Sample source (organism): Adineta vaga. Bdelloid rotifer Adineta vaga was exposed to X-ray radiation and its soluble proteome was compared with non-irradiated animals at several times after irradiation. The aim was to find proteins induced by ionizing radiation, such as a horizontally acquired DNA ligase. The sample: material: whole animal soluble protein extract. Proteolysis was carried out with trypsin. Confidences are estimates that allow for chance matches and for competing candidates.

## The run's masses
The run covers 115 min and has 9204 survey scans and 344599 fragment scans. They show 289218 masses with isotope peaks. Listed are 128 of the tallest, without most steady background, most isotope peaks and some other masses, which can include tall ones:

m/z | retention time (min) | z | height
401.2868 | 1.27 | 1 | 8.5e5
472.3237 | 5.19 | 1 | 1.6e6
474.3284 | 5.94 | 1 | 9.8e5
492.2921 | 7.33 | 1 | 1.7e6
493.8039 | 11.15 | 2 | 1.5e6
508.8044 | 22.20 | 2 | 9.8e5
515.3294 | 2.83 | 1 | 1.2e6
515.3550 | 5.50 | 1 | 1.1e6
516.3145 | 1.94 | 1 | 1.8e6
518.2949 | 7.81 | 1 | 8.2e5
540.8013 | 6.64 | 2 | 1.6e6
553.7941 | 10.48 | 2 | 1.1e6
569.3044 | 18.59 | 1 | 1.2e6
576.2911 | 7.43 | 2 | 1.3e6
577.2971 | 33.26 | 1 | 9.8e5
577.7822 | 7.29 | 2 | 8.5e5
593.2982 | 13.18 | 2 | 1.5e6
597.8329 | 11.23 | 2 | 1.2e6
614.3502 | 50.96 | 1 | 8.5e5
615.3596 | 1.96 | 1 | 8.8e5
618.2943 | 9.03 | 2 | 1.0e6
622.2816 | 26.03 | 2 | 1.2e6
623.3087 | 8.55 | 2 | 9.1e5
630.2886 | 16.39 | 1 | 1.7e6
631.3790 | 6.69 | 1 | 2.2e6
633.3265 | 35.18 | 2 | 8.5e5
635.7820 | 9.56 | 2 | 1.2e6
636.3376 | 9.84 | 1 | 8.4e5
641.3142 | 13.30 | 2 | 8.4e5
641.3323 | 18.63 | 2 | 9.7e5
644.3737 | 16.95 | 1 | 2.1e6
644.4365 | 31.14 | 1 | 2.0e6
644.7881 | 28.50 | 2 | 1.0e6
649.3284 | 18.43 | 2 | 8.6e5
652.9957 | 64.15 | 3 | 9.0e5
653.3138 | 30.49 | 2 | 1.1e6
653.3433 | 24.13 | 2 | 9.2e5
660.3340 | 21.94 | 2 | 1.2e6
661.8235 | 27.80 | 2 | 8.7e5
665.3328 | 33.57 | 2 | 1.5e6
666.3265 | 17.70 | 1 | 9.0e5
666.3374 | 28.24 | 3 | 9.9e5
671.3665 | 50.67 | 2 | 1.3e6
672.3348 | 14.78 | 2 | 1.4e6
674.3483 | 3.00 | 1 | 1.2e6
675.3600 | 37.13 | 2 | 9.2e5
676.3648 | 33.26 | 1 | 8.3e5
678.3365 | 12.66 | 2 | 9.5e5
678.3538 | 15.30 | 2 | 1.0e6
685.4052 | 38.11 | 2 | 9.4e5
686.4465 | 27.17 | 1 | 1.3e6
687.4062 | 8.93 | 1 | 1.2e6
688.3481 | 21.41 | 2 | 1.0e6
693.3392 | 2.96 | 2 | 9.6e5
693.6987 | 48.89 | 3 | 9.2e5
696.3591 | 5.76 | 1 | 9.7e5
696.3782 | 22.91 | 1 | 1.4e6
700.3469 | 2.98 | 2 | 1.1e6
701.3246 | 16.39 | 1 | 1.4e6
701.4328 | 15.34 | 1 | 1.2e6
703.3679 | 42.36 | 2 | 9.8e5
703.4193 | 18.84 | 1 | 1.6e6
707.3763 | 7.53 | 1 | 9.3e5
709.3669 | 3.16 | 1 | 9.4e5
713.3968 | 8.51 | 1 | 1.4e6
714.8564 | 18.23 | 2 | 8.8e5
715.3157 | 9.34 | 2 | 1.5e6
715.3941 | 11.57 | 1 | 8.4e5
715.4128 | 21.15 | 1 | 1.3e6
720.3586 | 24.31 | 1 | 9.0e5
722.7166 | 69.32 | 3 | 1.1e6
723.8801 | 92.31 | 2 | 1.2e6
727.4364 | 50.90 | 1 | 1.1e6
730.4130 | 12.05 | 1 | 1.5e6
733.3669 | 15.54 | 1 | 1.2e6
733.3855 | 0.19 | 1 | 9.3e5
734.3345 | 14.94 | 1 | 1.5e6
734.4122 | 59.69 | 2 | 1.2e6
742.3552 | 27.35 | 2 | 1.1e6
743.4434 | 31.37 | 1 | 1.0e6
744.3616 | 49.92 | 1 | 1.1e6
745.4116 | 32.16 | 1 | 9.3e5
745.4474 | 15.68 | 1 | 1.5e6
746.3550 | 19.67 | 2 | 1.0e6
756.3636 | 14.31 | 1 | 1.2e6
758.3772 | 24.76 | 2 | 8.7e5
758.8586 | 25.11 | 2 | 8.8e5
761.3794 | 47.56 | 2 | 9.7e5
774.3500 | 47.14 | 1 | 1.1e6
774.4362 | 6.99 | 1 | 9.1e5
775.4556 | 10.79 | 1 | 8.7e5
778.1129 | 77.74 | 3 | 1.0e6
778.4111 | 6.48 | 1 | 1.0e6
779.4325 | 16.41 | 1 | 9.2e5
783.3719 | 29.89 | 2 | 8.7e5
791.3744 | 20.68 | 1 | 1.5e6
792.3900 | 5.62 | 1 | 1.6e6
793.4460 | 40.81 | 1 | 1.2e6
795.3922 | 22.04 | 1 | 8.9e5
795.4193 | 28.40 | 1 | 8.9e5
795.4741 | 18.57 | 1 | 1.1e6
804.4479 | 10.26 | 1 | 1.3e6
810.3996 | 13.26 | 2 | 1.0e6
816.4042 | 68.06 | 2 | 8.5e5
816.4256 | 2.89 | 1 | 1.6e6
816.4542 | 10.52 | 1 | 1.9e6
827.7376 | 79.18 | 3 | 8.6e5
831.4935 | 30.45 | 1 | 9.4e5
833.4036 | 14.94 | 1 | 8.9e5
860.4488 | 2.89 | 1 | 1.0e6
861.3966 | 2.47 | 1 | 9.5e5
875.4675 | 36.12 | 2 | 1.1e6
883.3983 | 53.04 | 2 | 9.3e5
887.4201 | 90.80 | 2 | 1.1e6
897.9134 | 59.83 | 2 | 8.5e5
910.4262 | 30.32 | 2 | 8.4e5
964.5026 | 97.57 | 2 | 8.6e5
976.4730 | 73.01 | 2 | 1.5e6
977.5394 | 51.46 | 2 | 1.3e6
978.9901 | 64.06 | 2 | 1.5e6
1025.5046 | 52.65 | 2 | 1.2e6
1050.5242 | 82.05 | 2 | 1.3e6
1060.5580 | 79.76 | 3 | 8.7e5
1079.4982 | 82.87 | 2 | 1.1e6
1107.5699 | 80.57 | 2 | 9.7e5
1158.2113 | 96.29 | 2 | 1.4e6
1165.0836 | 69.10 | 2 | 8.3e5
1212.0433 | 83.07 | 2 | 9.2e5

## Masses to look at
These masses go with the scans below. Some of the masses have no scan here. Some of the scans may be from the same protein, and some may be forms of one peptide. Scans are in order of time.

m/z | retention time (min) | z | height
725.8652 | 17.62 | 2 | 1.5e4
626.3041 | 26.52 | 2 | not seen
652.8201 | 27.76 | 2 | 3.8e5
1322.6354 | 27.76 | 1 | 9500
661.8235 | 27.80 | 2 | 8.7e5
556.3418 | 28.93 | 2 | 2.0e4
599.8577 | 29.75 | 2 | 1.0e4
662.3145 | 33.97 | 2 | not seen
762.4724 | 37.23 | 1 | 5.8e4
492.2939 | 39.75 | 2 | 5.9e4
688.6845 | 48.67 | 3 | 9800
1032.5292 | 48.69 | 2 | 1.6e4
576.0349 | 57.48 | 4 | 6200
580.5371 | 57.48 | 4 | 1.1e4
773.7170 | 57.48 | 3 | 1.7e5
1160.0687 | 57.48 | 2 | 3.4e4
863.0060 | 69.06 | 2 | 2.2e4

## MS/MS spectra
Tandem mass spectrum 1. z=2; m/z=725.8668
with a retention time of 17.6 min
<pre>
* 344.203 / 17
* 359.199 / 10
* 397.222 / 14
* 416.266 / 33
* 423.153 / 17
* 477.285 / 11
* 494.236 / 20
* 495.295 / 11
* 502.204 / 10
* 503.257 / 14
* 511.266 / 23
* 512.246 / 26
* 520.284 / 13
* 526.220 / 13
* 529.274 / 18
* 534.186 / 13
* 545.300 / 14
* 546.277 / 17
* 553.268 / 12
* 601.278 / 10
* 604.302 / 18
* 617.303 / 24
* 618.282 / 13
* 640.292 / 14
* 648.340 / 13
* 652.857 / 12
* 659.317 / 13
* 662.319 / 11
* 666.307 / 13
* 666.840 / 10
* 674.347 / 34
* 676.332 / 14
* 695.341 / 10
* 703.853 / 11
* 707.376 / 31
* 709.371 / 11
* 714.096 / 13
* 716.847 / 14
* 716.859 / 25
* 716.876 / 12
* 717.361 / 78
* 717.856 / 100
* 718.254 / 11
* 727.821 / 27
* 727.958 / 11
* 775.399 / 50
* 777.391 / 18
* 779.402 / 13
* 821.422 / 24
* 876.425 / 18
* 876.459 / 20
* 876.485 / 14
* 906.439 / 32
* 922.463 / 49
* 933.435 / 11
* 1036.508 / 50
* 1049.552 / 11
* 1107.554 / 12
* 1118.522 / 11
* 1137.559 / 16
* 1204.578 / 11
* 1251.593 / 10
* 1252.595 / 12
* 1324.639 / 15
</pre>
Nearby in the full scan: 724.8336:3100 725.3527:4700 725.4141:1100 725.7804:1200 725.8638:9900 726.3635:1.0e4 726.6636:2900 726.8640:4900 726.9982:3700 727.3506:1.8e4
Putative peptide: KANTNFTEEQIR, almost certain, 99%
Protein: EF-hand domain-containing protein (EDS130_LOCUS6691, A0A813V7W7, Adineta ricciae)
Fragment assignments: precursor-NH3++ iso1 at 717.86, precursor-NH3++ at 717.36, y8 at 1036.51, y6 at 775.40, y7 at 922.46, y5 at 674.35, y3 at 416.27, b8 at 906.44, b5-NH3 at 512.25, precursor-H2O++ at 716.86, y10-H2O++ at 617.30, b5-H2O at 511.27, b5 at 529.27, b7 at 777.39, y9 at 1137.56, b6 at 676.33, b4-H2O at 397.22, y4 at 545.30, b6-NH3 at 659.32, y10 iso1 at 1252.60, y10 at 1251.59

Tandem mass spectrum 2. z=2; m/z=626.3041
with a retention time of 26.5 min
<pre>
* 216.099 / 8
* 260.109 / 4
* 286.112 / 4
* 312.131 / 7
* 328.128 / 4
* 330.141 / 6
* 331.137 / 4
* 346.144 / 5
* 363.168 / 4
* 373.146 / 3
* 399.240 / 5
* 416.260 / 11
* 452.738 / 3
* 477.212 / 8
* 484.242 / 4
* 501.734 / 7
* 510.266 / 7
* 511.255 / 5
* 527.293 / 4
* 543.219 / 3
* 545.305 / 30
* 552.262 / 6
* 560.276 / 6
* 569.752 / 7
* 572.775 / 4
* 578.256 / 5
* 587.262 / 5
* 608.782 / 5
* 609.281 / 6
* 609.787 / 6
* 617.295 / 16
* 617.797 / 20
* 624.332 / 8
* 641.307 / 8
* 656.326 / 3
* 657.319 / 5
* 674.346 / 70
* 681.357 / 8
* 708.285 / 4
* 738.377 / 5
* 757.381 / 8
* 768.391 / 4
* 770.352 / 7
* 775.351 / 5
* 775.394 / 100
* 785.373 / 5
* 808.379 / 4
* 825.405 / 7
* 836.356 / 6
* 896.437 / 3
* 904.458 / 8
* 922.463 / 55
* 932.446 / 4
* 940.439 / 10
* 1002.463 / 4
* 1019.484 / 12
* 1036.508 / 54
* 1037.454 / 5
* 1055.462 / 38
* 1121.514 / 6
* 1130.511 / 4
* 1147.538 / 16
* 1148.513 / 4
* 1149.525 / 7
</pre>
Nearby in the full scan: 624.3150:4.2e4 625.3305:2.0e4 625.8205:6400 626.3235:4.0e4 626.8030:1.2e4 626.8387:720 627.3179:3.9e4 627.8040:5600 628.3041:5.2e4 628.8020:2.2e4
Compared with scan 1, this peptide measures about 199.13 Da lighter. Recurring here: that scan's y3, y4, y5, y6, y7 and y8. Shifted by that mass: that scan's b5 to 330.14 (b3 here), b6 to 477.21 (b4 here), b7 to 578.26 (b5 here).
Putative peptide: NTNFTEEQIR, almost certain, 99%
Protein: EF-hand domain-containing protein (EDS130_LOCUS6691, A0A813V7W7, Adineta ricciae)
Fragment assignments: y6 at 775.39, y5 at 674.35, y7 at 922.46, y8 at 1036.51, y4 at 545.31, precursor-H2O++ iso1 at 617.80, precursor-H2O++ at 617.30, y8-NH3 at 1019.48, y3 at 416.26, y7-H2O at 904.46, b4 at 477.21, y6-H2O at 757.38, b2 at 216.10, b3-H2O at 312.13, b3 at 330.14, y9-H2O++ at 560.28, y5-NH3 at 657.32, b5 at 578.26, internal TNF at 363.17, y4-H2O at 527.29

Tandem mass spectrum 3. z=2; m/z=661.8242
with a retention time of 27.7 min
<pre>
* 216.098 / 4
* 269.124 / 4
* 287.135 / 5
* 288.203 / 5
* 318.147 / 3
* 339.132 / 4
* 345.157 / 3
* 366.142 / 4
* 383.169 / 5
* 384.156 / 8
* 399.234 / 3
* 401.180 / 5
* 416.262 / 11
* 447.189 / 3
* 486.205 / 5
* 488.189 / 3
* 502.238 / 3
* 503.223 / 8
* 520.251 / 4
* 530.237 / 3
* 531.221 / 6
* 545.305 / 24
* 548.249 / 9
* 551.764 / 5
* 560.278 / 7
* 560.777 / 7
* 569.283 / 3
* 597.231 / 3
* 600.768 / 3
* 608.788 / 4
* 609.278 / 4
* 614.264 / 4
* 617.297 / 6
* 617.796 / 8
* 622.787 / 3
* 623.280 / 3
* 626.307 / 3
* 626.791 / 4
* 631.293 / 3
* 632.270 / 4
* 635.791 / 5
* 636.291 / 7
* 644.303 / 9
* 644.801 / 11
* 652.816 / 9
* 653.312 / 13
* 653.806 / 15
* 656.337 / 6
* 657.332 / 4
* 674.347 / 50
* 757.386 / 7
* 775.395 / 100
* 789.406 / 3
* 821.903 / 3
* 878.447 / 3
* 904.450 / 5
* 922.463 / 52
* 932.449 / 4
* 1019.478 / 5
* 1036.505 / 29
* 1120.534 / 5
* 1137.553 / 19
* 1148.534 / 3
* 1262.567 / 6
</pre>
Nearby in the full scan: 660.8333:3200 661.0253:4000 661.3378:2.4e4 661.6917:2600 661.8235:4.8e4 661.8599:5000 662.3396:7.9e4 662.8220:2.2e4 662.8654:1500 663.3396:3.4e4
Against scan 2, this peptide measures about 71.04 Da heavier. Recurring here: that scan's y3, y4, y5, y6, y7 and y8. Shifted by that mass: that scan's b2 to 287.14 (b3 here), b3 to 401.18 (b4 here), b4 to 548.25 (b5 here).
Putative peptide: ANTNFTEEQIR, almost certain, 99%
Protein: EF-hand domain-containing protein (EDS130_LOCUS6691, A0A813V7W7, Adineta ricciae)
Fragment assignments: y6 at 775.40, y7 at 922.46, y5 at 674.35, y8 at 1036.51, y4 at 545.31, y9 at 1137.55, precursor-NH3++ at 653.31, y3 at 416.26, b5 at 548.25, precursor-H2O++ at 652.82, b4-NH3 at 384.16, y10-NH3++ at 617.80, y9-NH3++ at 560.78, y6-H2O at 757.39, y9-H2O++ at 560.28, y10-H2O++ at 617.30, b5-NH3 at 531.22, y5-H2O at 656.34, y7-H2O at 904.45, y8-NH3 at 1019.48, b4-H2O at 383.17, b4 at 401.18, y2 at 288.20, y9-NH3 at 1120.53, b3 at 287.14, a5 at 520.25, internal NT at 216.10, b6-NH3 at 632.27, b3-H2O at 269.12, b5-H2O at 530.24, y9++ at 569.28, y3-NH3 at 399.23, y10++ at 626.31, b6-H2O at 631.29, b10 at 1148.53

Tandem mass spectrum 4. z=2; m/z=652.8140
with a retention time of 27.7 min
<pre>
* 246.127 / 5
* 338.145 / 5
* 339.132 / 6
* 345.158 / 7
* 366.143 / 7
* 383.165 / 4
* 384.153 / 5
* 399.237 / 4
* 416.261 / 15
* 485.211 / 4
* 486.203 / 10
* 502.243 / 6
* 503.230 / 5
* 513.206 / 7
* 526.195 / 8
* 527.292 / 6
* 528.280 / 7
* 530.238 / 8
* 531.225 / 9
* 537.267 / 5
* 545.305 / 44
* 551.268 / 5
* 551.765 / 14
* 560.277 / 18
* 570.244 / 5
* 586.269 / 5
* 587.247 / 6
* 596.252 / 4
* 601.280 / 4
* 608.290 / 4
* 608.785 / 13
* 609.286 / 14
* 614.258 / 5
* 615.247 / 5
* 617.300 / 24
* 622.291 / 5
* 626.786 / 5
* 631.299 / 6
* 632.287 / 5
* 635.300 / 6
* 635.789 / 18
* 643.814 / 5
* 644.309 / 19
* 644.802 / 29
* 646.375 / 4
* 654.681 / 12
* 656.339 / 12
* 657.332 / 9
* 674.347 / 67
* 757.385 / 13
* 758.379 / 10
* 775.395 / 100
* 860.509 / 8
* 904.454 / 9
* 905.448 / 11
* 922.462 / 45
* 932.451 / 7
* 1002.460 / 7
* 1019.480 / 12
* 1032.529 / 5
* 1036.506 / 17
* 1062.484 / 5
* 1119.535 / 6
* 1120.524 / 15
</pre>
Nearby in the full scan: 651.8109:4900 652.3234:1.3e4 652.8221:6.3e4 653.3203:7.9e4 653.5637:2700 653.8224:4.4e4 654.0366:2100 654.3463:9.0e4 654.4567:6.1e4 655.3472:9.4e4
Relative to scan 3, the neutral mass is about 18.02 Da lighter. The peaks in common include that scan's y3, y4, y5, y6, y7 and y8. Moved by the same mass, divided by the ion's charge: scan 3's b4 to 383.17, b5 to 530.24, y9 to 1119.54, y9++ to 560.28, y10++ to 617.30.
Putative peptide: ANT[Dehydrated]NFTEEQIR, highly likely, 90%
Protein: EF-hand domain-containing protein (EDS130_LOCUS6691, A0A813V7W7, Adineta ricciae)
Fragment assignments: y6 at 775.40, y5 at 674.35, y7 at 922.46, y4 at 545.31, y10++ at 617.30, precursor-NH3++ at 644.31, y9++ at 560.28, y8 at 1036.51, y3 at 416.26, y9-NH3++ at 551.77, y10-NH3++ iso1 at 609.29, y10-NH3++ at 608.79, y6-H2O at 757.39, y8-NH3 at 1019.48, y5-H2O at 656.34, y7-H2O at 904.45, b5 at 530.24, b5-NH3 at 513.21, y4-NH3 at 528.28, internal T[Dehydrated]NF at 345.16, b4-NH3 at 366.14, y9 at 1119.54, a5 at 502.24, y4-H2O at 527.29, precursor-H2O++ at 643.81, b6-NH3 at 614.26, y9-H2O++ at 551.27, b4 at 383.17, y3-NH3 at 399.24, y10-H2O++ at 608.29

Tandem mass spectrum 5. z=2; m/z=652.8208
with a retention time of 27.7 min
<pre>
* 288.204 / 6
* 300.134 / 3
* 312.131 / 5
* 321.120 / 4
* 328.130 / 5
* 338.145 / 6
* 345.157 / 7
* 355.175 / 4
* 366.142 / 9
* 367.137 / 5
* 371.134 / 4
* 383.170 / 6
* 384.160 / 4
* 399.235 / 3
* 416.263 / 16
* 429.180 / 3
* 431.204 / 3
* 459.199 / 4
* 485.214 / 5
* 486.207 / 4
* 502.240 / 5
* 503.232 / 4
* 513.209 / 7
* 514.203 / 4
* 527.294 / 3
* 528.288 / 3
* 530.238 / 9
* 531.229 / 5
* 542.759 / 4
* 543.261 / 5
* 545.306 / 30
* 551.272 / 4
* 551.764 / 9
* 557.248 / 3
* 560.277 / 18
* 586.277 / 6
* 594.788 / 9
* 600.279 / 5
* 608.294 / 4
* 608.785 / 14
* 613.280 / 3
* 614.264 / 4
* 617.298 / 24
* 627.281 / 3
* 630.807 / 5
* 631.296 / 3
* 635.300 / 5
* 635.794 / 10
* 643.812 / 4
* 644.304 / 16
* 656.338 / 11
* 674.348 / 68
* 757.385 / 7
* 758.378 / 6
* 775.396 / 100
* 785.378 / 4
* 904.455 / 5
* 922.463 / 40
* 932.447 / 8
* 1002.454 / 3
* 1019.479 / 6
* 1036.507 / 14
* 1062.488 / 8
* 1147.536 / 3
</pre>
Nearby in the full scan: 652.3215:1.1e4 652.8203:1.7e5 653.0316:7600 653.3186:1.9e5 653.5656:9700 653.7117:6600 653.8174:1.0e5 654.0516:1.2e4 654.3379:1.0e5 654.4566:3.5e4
Same precursor as scan 4 and at about the same time. The peaks in common include scan 4's y3, y4, y5, y6, y7, y8, y9++ and y10++.
Putative peptide: ANT[Dehydrated]NFTEEQIR, highly likely, 90%
Protein: EF-hand domain-containing protein (EDS130_LOCUS6691, A0A813V7W7, Adineta ricciae)
Fragment assignments: y6 at 775.40, y5 at 674.35, y7 at 922.46, y4 at 545.31, y10++ at 617.30, y9++ at 560.28, y3 at 416.26, precursor-NH3++ at 644.30, y8 at 1036.51, y10-NH3++ at 608.79, y5-H2O at 656.34, b5 at 530.24, b4-NH3 at 366.14, y9-NH3++ at 551.76, b5-NH3 at 513.21, internal T[Dehydrated]NF at 345.16, y6-H2O at 757.39, y8-NH3 at 1019.48, b4 at 383.17, y2 at 288.20, internal NT[Dehydrated]N at 312.13, a5 at 502.24, y7-H2O at 904.46, internal NT[Dehydrated]NF at 459.20, y10-H2O++ at 608.29, b6-NH3 at 614.26, y9-H2O++ at 551.27, precursor-H2O++ at 643.81, a4 at 355.18, y3-NH3 at 399.24, y4-H2O at 527.29, b6-H2O at 613.28

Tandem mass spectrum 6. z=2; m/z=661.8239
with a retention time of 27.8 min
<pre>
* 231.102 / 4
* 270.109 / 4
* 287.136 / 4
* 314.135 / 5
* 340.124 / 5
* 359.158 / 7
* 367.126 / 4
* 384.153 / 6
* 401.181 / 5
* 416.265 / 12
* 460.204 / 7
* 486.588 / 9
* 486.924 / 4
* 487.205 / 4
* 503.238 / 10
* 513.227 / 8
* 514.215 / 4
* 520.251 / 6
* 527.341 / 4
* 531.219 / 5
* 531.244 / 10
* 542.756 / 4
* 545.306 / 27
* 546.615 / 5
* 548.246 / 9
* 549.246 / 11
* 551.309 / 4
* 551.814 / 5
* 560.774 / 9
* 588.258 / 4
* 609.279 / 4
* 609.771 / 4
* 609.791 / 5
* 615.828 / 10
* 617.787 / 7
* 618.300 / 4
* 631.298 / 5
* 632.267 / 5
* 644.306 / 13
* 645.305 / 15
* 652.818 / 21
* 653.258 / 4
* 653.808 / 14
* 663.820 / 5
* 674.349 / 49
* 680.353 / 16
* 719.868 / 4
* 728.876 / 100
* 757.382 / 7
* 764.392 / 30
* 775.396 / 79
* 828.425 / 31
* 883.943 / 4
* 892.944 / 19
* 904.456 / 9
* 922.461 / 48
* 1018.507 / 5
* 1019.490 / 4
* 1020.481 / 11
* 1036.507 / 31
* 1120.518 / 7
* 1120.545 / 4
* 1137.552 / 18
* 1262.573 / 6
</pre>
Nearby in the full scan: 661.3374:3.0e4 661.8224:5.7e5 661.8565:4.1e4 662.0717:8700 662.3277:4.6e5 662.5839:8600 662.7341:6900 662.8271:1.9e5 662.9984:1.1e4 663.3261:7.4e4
The same precursor as scan 3 and at about the same time. The peaks in common include that scan's b5, y3, y4, y5, y6, y7, y8 and y9.
Putative peptide: ANTNFTEEQIR, almost certain, 99%
Protein: EF-hand domain-containing protein (EDS130_LOCUS6691, A0A813V7W7, Adineta ricciae)
Fragment assignments: y6 at 775.40, y5 at 674.35, y7 at 922.46, y8 at 1036.51, y4 at 545.31, precursor-H2O++ at 652.82, y9 at 1137.55, y3 at 416.27, y9-NH3++ at 560.77, b5 at 548.25, y7-H2O at 904.46, y6-H2O at 757.38, y9-NH3 at 1120.52, y10-NH3++ at 617.79, a5 at 520.25, b4-NH3 at 384.15, b5-NH3 at 531.22, b4 at 401.18, y8-H2O at 1018.51, b6-NH3 at 632.27, b3 at 287.14, y8-NH3 at 1019.49, b3-NH3 at 270.11

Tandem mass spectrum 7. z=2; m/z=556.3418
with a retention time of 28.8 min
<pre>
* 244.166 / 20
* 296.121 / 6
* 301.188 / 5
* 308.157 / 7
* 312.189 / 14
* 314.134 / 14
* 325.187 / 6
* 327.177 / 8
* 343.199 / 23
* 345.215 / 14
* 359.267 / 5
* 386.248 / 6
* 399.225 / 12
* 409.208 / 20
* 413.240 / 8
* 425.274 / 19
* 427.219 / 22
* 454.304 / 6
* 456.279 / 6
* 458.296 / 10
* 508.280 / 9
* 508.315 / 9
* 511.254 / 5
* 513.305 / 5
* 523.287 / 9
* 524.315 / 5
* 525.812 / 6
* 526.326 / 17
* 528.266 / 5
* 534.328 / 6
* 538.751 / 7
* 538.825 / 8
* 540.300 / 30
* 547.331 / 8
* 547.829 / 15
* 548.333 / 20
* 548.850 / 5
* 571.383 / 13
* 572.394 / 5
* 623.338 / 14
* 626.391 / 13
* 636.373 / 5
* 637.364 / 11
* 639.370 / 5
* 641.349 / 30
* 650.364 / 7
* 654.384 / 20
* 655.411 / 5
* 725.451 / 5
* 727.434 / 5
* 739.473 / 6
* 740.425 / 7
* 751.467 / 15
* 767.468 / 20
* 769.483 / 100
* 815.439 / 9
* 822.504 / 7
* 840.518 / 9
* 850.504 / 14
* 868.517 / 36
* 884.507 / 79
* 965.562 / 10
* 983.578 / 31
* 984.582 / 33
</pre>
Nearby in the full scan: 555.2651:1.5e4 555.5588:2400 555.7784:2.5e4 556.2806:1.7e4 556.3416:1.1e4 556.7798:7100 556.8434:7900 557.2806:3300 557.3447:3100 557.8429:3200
Putative peptide: KVDPTILTPK, almost certain, 99%
Protein: EF-hand domain-containing protein (EDS130_LOCUS6691, A0A813V7W7, Adineta ricciae)
Fragment assignments: y7 at 769.48, y8 at 884.51, b8 at 868.52, y9 iso1 at 984.58, y9 at 983.58, b3 at 343.20, internal DPTI at 427.22, precursor-NH3++ iso1 at 548.33, b6 at 654.38, y2 at 244.17, b7 at 767.47, internal PTIL at 425.27, internal PTILT at 526.33, precursor-NH3++ at 547.83, y7-H2O at 751.47, y3 at 345.22, internal DPT at 314.13, b8-H2O at 850.50, a6 at 626.39, y5 at 571.38, y4 at 458.30, b9 at 965.56, a8 at 840.52, b5-H2O at 523.29, precursor-H2O++ at 547.33, a7 at 739.47, b3-H2O at 325.19, b6-H2O at 636.37, y6-NH3 at 655.41

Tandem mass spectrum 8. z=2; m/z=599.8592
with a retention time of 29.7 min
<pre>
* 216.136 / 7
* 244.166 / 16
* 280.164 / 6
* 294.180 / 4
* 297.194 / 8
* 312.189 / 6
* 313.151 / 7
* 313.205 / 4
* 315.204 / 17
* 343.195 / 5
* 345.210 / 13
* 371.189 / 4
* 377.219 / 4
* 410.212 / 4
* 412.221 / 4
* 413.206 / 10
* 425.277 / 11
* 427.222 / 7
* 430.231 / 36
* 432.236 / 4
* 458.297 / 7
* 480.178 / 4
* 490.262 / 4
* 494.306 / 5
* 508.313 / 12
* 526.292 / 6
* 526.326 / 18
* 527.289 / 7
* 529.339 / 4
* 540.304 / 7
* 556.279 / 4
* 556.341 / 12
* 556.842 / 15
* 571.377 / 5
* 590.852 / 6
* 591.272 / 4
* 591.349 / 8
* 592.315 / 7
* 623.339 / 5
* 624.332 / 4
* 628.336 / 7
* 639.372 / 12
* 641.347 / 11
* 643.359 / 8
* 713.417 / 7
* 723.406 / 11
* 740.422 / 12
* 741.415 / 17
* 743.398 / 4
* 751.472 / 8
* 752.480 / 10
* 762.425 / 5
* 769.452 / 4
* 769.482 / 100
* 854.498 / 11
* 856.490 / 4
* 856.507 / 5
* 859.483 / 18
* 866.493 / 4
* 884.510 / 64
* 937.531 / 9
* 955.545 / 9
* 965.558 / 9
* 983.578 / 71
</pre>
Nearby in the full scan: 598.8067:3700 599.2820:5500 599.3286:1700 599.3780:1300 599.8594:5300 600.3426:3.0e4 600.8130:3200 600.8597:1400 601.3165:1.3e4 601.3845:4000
Relative to scan 7, this peptide measures about 87.03 Da heavier. Shared peaks include scan 7's y2, y3, y4, y5, y7, y8 and y9. Shifted by that mass: that scan's b3 to 430.23 (b4 here), b6 to 741.42 (b7 here), b7 to 854.50 (b8 here), b8 to 955.55 (b9 here).
Putative peptide: SKVDPTILTPK, almost certain, 99%
Protein: EF-hand domain-containing protein (EDS130_LOCUS6691, A0A813V7W7, Adineta ricciae)
Fragment assignments: y7 at 769.48, y9 at 983.58, y8 at 884.51, b4 at 430.23, internal PTILT at 526.33, b7 at 741.42, b3 at 315.20, y2 at 244.17, y10++ iso1 at 556.84, y3 at 345.21, y10++ at 556.34, b8 at 854.50, b7-H2O at 723.41, internal PTIL at 425.28, b4-NH3 at 413.21, b9 at 955.55, b9-H2O at 937.53, y9-H2O at 965.56, b3-H2O at 297.19, y7-H2O at 751.47, precursor-NH3++ at 591.35, b2 at 216.14, b5 at 527.29, b6 at 628.34, a7 at 713.42, internal DPTI at 427.22, y4 at 458.30, precursor-H2O++ at 590.85, internal PTI at 312.19, internal KVD at 343.20, y5 at 571.38, b4-H2O at 412.22, internal PTI-H2O at 294.18, y8-H2O at 866.49

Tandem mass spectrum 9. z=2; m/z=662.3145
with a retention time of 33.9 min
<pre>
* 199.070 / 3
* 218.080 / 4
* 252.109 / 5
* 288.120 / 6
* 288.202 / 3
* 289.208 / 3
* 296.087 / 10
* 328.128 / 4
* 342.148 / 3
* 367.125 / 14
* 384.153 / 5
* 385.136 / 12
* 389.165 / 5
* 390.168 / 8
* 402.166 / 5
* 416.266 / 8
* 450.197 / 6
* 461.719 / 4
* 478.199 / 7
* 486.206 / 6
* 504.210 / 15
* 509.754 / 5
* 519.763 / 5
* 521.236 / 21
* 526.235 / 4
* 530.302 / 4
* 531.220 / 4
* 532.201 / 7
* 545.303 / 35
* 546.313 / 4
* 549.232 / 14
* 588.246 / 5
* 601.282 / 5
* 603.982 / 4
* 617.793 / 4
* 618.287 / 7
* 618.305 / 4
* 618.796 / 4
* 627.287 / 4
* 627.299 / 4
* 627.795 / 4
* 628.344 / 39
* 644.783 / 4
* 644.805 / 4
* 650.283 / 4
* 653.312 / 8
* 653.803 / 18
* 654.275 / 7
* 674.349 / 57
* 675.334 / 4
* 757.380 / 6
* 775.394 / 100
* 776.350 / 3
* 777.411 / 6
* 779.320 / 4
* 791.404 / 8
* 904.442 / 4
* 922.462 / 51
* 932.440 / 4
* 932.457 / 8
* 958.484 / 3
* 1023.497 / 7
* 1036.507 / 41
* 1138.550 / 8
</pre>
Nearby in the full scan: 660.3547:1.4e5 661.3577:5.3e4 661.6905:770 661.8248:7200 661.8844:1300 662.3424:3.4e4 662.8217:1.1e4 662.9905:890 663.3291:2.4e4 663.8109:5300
Putative peptide: ANTDFTEEQIR, almost certain, 99%
Protein: EF-hand domain-containing protein (EDS130_LOCUS6691, A0A813V7W7, Adineta ricciae) (or a close relative)
Fragment assignments: y6 at 775.39, y5 at 674.35, y7 at 922.46, y4 at 545.30, a5 at 521.24, precursor-NH3++ at 653.80, b5 at 549.23, b4-NH3 at 385.14, y3 at 416.27, y9 at 1138.55, precursor-H2O++ at 653.31, b5-NH3 at 532.20, y10-NH3++ at 618.29, y6-H2O at 757.38, b4 at 402.17, b4-H2O at 384.15, b5-H2O at 531.22, b7 at 779.32, y10-H2O++ at 617.79, y7-H2O at 904.44, b6 at 650.28, y2 at 288.20

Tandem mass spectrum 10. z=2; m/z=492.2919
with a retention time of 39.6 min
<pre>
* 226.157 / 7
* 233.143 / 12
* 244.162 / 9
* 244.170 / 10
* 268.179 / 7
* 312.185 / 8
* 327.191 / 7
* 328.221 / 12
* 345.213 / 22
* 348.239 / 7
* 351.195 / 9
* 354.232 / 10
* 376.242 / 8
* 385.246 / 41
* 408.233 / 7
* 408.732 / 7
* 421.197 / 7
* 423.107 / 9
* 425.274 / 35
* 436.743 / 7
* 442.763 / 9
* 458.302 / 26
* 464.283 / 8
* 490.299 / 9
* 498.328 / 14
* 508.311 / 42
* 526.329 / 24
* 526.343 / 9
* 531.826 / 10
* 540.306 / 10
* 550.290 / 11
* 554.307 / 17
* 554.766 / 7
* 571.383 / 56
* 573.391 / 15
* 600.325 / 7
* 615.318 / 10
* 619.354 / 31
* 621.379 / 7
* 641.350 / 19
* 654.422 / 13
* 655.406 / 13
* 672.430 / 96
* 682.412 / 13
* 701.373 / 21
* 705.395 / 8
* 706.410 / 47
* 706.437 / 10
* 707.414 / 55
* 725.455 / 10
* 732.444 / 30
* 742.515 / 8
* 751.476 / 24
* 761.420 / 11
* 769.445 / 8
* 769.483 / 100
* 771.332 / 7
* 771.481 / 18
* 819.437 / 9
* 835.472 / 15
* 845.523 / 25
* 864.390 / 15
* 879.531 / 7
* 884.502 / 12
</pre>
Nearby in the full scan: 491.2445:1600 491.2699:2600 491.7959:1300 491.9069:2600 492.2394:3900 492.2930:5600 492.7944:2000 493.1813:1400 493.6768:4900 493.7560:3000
Against scan 7, this peptide measures about 128.10 Da lighter. Shared peaks include that scan's y2, y3, y4, y5, y7 and y8.
Putative peptide: VDPTILTPK, almost certain, 99%
Protein: EF-hand domain-containing protein (EDS130_LOCUS6691, A0A813V7W7, Adineta ricciae)
Fragment assignments: y7 at 769.48, y6 at 672.43, y5 at 571.38, y7++ at 385.25, internal PTIL at 425.27, y4 at 458.30, y7-H2O at 751.48, y3 at 345.21, y6-H2O at 654.42, y6-NH3 at 655.41, y8 at 884.50, y8++ at 442.76, y2 at 244.16, y7-H2O++ at 376.24, y2-H2O at 226.16

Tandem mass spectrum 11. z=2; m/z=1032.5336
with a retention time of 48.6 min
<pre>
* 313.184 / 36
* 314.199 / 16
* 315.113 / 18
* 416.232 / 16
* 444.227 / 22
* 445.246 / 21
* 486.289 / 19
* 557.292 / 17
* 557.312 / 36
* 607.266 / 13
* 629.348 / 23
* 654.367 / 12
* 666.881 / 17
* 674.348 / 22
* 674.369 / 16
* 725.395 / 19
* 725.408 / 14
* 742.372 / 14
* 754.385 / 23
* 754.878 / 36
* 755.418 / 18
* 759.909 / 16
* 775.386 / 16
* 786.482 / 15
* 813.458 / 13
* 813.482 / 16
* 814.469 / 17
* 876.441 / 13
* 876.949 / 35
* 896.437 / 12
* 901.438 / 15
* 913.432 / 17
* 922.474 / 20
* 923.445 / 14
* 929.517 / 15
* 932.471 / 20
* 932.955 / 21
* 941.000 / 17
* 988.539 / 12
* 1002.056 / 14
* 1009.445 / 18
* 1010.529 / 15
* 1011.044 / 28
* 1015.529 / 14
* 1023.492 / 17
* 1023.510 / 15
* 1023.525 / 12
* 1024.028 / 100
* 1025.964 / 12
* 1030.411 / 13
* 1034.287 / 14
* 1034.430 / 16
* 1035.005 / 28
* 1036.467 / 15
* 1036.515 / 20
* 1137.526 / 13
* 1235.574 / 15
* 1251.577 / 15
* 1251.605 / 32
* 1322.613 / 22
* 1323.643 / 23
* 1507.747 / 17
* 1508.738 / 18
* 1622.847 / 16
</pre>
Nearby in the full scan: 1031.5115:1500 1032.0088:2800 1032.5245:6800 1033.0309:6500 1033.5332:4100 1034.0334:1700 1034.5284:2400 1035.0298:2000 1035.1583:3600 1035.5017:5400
Against scan 1, the neutral mass is about 613.33 Da heavier. The peaks in common include that scan's y5, y6, y7, y8 and y10.
Putative peptide: AIQMLK[Carbamidomethyl]ANTNFTEEQIR, highly likely, 90%
Protein: EF-hand domain-containing protein (EDS130_LOCUS6691, A0A813V7W7, Adineta ricciae)
Fragment assignments: precursor-NH3++ at 1024.03, b3 at 313.18, b5 at 557.31, y10 at 1251.61, y12++ at 754.39, y11 at 1322.61, b4 at 444.23, y5 at 674.35, y7 at 922.47, y8 at 1036.52, b6-NH3 at 725.40, y12 iso1 at 1508.74, y12 at 1507.75, a4 at 416.23, y6 at 775.39, b9-H2O at 1010.53, b7 at 813.46, y14++ at 876.44, precursor-H2O++ at 1023.53

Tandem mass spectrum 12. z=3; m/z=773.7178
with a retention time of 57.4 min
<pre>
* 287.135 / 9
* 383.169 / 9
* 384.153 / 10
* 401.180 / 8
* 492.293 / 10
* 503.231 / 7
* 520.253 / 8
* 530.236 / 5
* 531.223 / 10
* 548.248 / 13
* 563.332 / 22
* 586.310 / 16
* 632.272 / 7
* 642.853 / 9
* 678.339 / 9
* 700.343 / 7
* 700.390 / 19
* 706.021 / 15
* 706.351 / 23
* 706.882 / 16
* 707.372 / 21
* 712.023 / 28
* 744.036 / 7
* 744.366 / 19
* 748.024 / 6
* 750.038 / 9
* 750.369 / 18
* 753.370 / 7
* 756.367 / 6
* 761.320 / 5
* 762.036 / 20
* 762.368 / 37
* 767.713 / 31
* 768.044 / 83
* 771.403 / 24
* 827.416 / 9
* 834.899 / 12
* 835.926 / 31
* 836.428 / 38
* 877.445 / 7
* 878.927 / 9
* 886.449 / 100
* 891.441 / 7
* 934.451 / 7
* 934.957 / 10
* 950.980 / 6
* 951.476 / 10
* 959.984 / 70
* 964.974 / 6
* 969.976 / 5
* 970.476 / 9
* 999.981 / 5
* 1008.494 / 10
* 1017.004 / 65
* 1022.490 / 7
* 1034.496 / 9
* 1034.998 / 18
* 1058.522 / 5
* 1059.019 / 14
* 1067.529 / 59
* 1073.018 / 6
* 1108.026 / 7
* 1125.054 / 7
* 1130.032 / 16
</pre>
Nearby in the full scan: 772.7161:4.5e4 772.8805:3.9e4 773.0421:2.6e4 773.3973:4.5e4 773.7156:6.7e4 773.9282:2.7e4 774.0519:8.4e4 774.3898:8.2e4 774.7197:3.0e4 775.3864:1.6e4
Against scan 3, this peptide measures about 996.50 Da heavier. The peaks in common include that scan's b3, b4 and b5. Moved by the same mass, divided by the ion's charge: scan 3's y9++ to 1067.53 (y17++ here).
Putative peptide: ANTNFTEEQIREWHAGFLR, almost certain, 99%
Protein: EF-hand domain-containing protein (EDS130_LOCUS6691, A0A813V7W7, Adineta ricciae)
Fragment assignments: y14++ at 886.45, precursor-NH3+++ at 768.04, y15++ at 959.98, y16++ at 1017.00, y17++ at 1067.53, y13++ iso1 at 836.43, precursor-H2O+++ at 767.71, y13++ at 835.93, y17+++ at 712.02, y12++ at 771.40, y5 at 563.33, y6 at 700.39, y18+++ iso1 at 750.37, y11++ at 706.88, y9++ at 586.31, y17-NH3++ at 1059.02, b5 at 548.25, y16-NH3++ at 1008.49, y4 at 492.29, b4-NH3 at 384.15, y15-NH3++ at 951.48, b5-NH3 at 531.22, y18+++ at 750.04, b4-H2O at 383.17, y13-NH3++ at 827.42, b3 at 287.14, y16+++ at 678.34, y10++ at 642.85, a5 at 520.25, b4 at 401.18, b6-NH3 at 632.27, y14-H2O++ at 877.45, b18++ at 1073.02, y15-H2O++ at 950.98, b5-H2O at 530.24, y17-H2O++ at 1058.52

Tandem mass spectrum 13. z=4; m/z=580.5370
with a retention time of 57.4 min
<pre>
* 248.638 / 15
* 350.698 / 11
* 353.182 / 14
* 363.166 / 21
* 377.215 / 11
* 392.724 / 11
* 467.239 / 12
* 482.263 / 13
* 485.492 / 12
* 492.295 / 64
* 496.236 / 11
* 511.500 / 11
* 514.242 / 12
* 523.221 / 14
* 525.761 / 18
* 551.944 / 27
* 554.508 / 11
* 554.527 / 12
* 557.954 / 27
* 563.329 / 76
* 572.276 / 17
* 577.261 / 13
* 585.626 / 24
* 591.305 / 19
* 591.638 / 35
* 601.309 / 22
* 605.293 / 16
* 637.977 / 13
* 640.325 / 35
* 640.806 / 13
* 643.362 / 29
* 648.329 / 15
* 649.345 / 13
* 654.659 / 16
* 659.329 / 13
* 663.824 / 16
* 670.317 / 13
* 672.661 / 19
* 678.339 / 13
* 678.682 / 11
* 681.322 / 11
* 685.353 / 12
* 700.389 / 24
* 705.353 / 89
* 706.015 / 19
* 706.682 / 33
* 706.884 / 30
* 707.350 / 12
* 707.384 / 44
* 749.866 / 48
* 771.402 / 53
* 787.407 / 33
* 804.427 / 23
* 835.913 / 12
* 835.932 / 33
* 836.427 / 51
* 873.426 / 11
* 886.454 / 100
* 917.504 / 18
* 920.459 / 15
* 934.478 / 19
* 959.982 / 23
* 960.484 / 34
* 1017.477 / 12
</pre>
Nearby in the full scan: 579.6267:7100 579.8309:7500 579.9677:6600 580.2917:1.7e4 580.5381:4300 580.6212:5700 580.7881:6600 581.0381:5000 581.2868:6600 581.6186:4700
The same neutral mass as scan 12, in a different charge state and at about the same time. Shared peaks include scan 12's y4, y5, y6, y11++, y12++, y13++, y15++ and y16+++.
Putative peptide: ANTNFTEEQIREWHAGFLR, almost certain, 99%
Protein: EF-hand domain-containing protein (EDS130_LOCUS6691, A0A813V7W7, Adineta ricciae)
Fragment assignments: y5 at 563.33, y4 at 492.30, y12++ at 771.40, y13++ iso1 at 836.43, y11++ iso1 at 707.38, y14+++ iso1 at 591.64, y15+++ at 640.33, y15++ iso1 at 960.48, y13++ at 835.93, y11++ at 706.88, y6 at 700.39, y15++ at 959.98, internal TNF at 363.17, y14+++ at 591.31, y16+++ at 678.34, y6++ at 350.70

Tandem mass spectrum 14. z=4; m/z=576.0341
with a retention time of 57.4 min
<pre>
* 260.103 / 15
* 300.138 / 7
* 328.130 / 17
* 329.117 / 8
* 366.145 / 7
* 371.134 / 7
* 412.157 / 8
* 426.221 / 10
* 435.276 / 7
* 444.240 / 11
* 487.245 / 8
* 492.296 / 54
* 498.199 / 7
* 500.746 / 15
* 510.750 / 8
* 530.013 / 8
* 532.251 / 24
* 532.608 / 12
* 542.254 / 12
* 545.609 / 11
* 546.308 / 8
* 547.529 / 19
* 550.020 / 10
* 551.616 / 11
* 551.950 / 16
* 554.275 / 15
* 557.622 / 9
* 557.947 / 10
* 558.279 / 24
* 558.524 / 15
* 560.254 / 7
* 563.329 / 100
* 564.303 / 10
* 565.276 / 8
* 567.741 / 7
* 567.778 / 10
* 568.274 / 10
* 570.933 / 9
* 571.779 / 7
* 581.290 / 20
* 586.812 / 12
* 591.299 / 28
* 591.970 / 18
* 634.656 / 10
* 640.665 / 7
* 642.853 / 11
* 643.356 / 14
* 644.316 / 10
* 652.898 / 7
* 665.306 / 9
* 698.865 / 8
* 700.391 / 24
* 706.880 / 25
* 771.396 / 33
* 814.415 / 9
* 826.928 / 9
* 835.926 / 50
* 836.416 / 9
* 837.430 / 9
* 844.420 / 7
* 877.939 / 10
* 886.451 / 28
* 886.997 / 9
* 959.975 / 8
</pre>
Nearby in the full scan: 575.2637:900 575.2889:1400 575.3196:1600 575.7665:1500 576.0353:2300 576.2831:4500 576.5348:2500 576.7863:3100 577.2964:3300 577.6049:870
Against scan 13, this peptide measures about 18.01 Da lighter. Shared peaks include that scan's y4, y5, y6, y11++, y12++, y13++, y14+++ and y15++.
Putative peptide: ANT[Dehydrated]NFTEEQIREWHAGFLR, more likely than not, 80%
Protein: EF-hand domain-containing protein (EDS130_LOCUS6691, A0A813V7W7, Adineta ricciae), if the peptide is right
Fragment assignments: y5 at 563.33, y4 at 492.30, y13++ at 835.93, y12++ at 771.40, y14+++ at 591.30, y7 at 886.45, y11++ at 706.88, y6 at 700.39, y18++++ at 558.28, y10++ iso1 at 643.36, y10++ at 642.85, y14-NH3++ at 877.94, y13+++ at 557.62, y13-H2O++ at 826.93, y5-NH3 at 546.31, y15++ at 959.98, y3 at 435.28, precursor-NH3++++ at 571.78, b4-NH3 at 366.15

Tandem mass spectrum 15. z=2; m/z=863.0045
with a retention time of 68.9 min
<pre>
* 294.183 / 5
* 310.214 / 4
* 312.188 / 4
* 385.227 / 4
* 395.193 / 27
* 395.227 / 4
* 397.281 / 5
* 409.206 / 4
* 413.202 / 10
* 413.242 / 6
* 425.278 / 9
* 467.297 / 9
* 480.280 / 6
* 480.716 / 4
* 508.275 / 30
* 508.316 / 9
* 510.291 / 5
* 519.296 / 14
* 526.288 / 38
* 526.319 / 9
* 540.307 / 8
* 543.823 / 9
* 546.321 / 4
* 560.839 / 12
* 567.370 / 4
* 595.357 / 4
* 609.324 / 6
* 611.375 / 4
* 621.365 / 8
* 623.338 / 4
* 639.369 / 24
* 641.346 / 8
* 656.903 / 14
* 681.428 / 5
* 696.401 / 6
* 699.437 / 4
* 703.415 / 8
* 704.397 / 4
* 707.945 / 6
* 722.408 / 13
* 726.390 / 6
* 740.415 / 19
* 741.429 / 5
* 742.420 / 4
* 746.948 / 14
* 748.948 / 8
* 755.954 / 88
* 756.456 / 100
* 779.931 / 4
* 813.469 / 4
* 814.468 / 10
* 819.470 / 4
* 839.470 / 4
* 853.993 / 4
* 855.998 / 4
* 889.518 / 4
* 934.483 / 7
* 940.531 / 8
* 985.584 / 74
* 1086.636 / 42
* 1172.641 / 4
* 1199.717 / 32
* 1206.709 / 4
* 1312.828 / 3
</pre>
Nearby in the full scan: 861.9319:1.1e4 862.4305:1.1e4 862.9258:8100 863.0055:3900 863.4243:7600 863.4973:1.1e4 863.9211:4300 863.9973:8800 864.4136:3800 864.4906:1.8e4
Against scan 10, this peptide measures about 741.43 Da heavier. Shifted by that mass, divided by the ion's charge: that scan's y2 to 985.58 (y8 here), y3 to 1086.64 (y9 here), y4 to 1199.72 (y10 here), y7++ to 755.95 (y13++ here), y8++ to 813.47 (y14++ here).
Putative peptide: VDPTILTPK[Carbamidomethyl]AIQMLK, more likely than not, 75%
Protein: EF-hand domain-containing protein (EDS130_LOCUS6691, A0A813V7W7, Adineta ricciae), if the peptide is right
Fragment assignments: y13++ iso1 at 756.46, y13++ at 755.95, y8 at 985.58, y9 at 1086.64, b5 at 526.29, y10 at 1199.72, b5-H2O at 508.28, b4-H2O at 395.19, b6 at 639.37, b7 at 740.42, y13-H2O++ at 746.95, y11++ at 656.90, y4 at 519.30, b7-H2O at 722.41, b4 at 413.20, internal PTILT at 526.32, internal PTIL at 425.28, internal PK[Carbamidomethyl]AI at 467.30, y9++ at 543.82, y6 at 703.42, b6-H2O at 621.37, a6 at 611.38, y14++ at 813.47, b8-H2O at 819.47, internal PK[Carbamidomethyl]AIQ at 595.36, precursor-H2O++ at 853.99, b11 at 1206.71

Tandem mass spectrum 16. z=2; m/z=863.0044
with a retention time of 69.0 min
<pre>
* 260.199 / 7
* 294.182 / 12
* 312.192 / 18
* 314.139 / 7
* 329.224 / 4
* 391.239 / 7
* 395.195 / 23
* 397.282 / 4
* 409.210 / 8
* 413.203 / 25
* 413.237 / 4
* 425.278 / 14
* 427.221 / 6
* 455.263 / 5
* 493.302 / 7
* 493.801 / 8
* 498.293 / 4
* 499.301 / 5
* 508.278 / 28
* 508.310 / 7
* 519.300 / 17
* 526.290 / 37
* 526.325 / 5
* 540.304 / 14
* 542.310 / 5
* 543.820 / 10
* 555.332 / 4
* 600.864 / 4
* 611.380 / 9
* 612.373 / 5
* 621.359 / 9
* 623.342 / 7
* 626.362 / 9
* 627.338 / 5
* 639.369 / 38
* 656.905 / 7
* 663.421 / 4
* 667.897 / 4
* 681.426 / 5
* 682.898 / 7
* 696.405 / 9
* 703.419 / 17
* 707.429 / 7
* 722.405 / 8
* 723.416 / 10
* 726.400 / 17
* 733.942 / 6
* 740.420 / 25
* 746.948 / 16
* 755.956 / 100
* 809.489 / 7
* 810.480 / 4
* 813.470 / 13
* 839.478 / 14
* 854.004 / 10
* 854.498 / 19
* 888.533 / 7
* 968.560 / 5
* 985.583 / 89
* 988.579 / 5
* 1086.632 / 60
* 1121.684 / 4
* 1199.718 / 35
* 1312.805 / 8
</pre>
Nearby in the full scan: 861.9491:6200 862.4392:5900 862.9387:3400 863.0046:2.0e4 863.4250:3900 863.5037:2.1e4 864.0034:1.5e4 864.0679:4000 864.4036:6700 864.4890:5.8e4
Compared with scan 10, this peptide measures about 741.43 Da heavier. Shifted by that mass, divided by the ion's charge: scan 10's y2 to 985.58 (y8 here), y3 to 1086.63 (y9 here), y4 to 1199.72 (y10 here), y5 to 1312.81 (y11 here), y7++ to 755.96 (y13++ here).
Putative peptide: VDPTILTPK[Carbamidomethyl]AIQMLK, highly likely, 90%
Protein: EF-hand domain-containing protein (EDS130_LOCUS6691, A0A813V7W7, Adineta ricciae)
Fragment assignments: y13++ at 755.96, y8 at 985.58, y9 at 1086.63, b6 at 639.37, b5 at 526.29, y10 at 1199.72, b5-H2O at 508.28, b7 at 740.42, b4 at 413.20, b4-H2O at 395.20, precursor-NH3++ at 854.50, internal PTI at 312.19, y6 at 703.42, internal PK[Carbamidomethyl]AIQM at 726.40, y4 at 519.30, y13-H2O++ at 746.95, internal PTIL at 425.28, y14++ at 813.47, internal PTI-H2O at 294.18, y9++ at 543.82, precursor-H2O++ at 854.00, b6-H2O at 621.36, a6 at 611.38, y8++ iso1 at 493.80, b7-H2O at 722.41, y11 at 1312.81, y7 at 888.53, y8++ at 493.30, y3 at 391.24, y2 at 260.20, y11++ at 656.91, y12++ at 707.43, internal DPTI at 427.22, y8-NH3 at 968.56, internal PTILT at 526.33, internal TPK[Carbamidomethyl]A at 455.26, a5 at 498.29, b12++ at 667.90

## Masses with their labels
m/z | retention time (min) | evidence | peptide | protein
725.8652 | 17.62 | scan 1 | KANTNFTEEQIR | EF-hand domain-containing protein (A0A813V7W7)
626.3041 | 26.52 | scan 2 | NTNFTEEQIR | EF-hand domain-containing protein (A0A813V7W7)
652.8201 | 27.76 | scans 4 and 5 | ANT[Dehydrated]NFTEEQIR | EF-hand domain-containing protein (A0A813V7W7)
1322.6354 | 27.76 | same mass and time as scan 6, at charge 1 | ANTNFTEEQIR | EF-hand domain-containing protein (A0A813V7W7)
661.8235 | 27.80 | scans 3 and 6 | ANTNFTEEQIR | EF-hand domain-containing protein (A0A813V7W7)
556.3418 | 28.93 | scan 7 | KVDPTILTPK | EF-hand domain-containing protein (A0A813V7W7)
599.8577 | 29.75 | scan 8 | SKVDPTILTPK | EF-hand domain-containing protein (A0A813V7W7)
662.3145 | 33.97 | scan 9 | ANTDFTEEQIR | EF-hand domain-containing protein (A0A813V7W7) (or a close relative)
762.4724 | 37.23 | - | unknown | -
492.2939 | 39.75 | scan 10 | VDPTILTPK | EF-hand domain-containing protein (A0A813V7W7)
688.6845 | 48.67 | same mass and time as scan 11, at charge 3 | AIQMLK[Carbamidomethyl]ANTNFTEEQIR | EF-hand domain-containing protein (A0A813V7W7)
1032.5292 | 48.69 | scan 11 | AIQMLK[Carbamidomethyl]ANTNFTEEQIR | EF-hand domain-containing protein (A0A813V7W7)
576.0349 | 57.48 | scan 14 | ANT[Dehydrated]NFTEEQIREWHAGFLR (uncertain) | EF-hand domain-containing protein (A0A813V7W7), if the peptide is right
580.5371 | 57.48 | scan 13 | ANTNFTEEQIREWHAGFLR | EF-hand domain-containing protein (A0A813V7W7)
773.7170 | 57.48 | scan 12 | ANTNFTEEQIREWHAGFLR | EF-hand domain-containing protein (A0A813V7W7)
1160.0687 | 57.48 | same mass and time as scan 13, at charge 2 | ANTNFTEEQIREWHAGFLR | EF-hand domain-containing protein (A0A813V7W7)
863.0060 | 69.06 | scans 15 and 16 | VDPTILTPK[Carbamidomethyl]AIQMLK | EF-hand domain-containing protein (A0A813V7W7)

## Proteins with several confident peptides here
- Scans 1, 2, 3, 4, 5, 6, 7, 8, 9, 10, 11, 12, 13 and 16: 10 peptides of EF-hand domain-containing protein (EDS130_LOCUS6691, A0A813V7W7, Adineta ricciae). These scans cover residues 7-42 of its 214 residues. 1 of the peptides could also come from a close relative. Scans 14 and 15 may belong here too.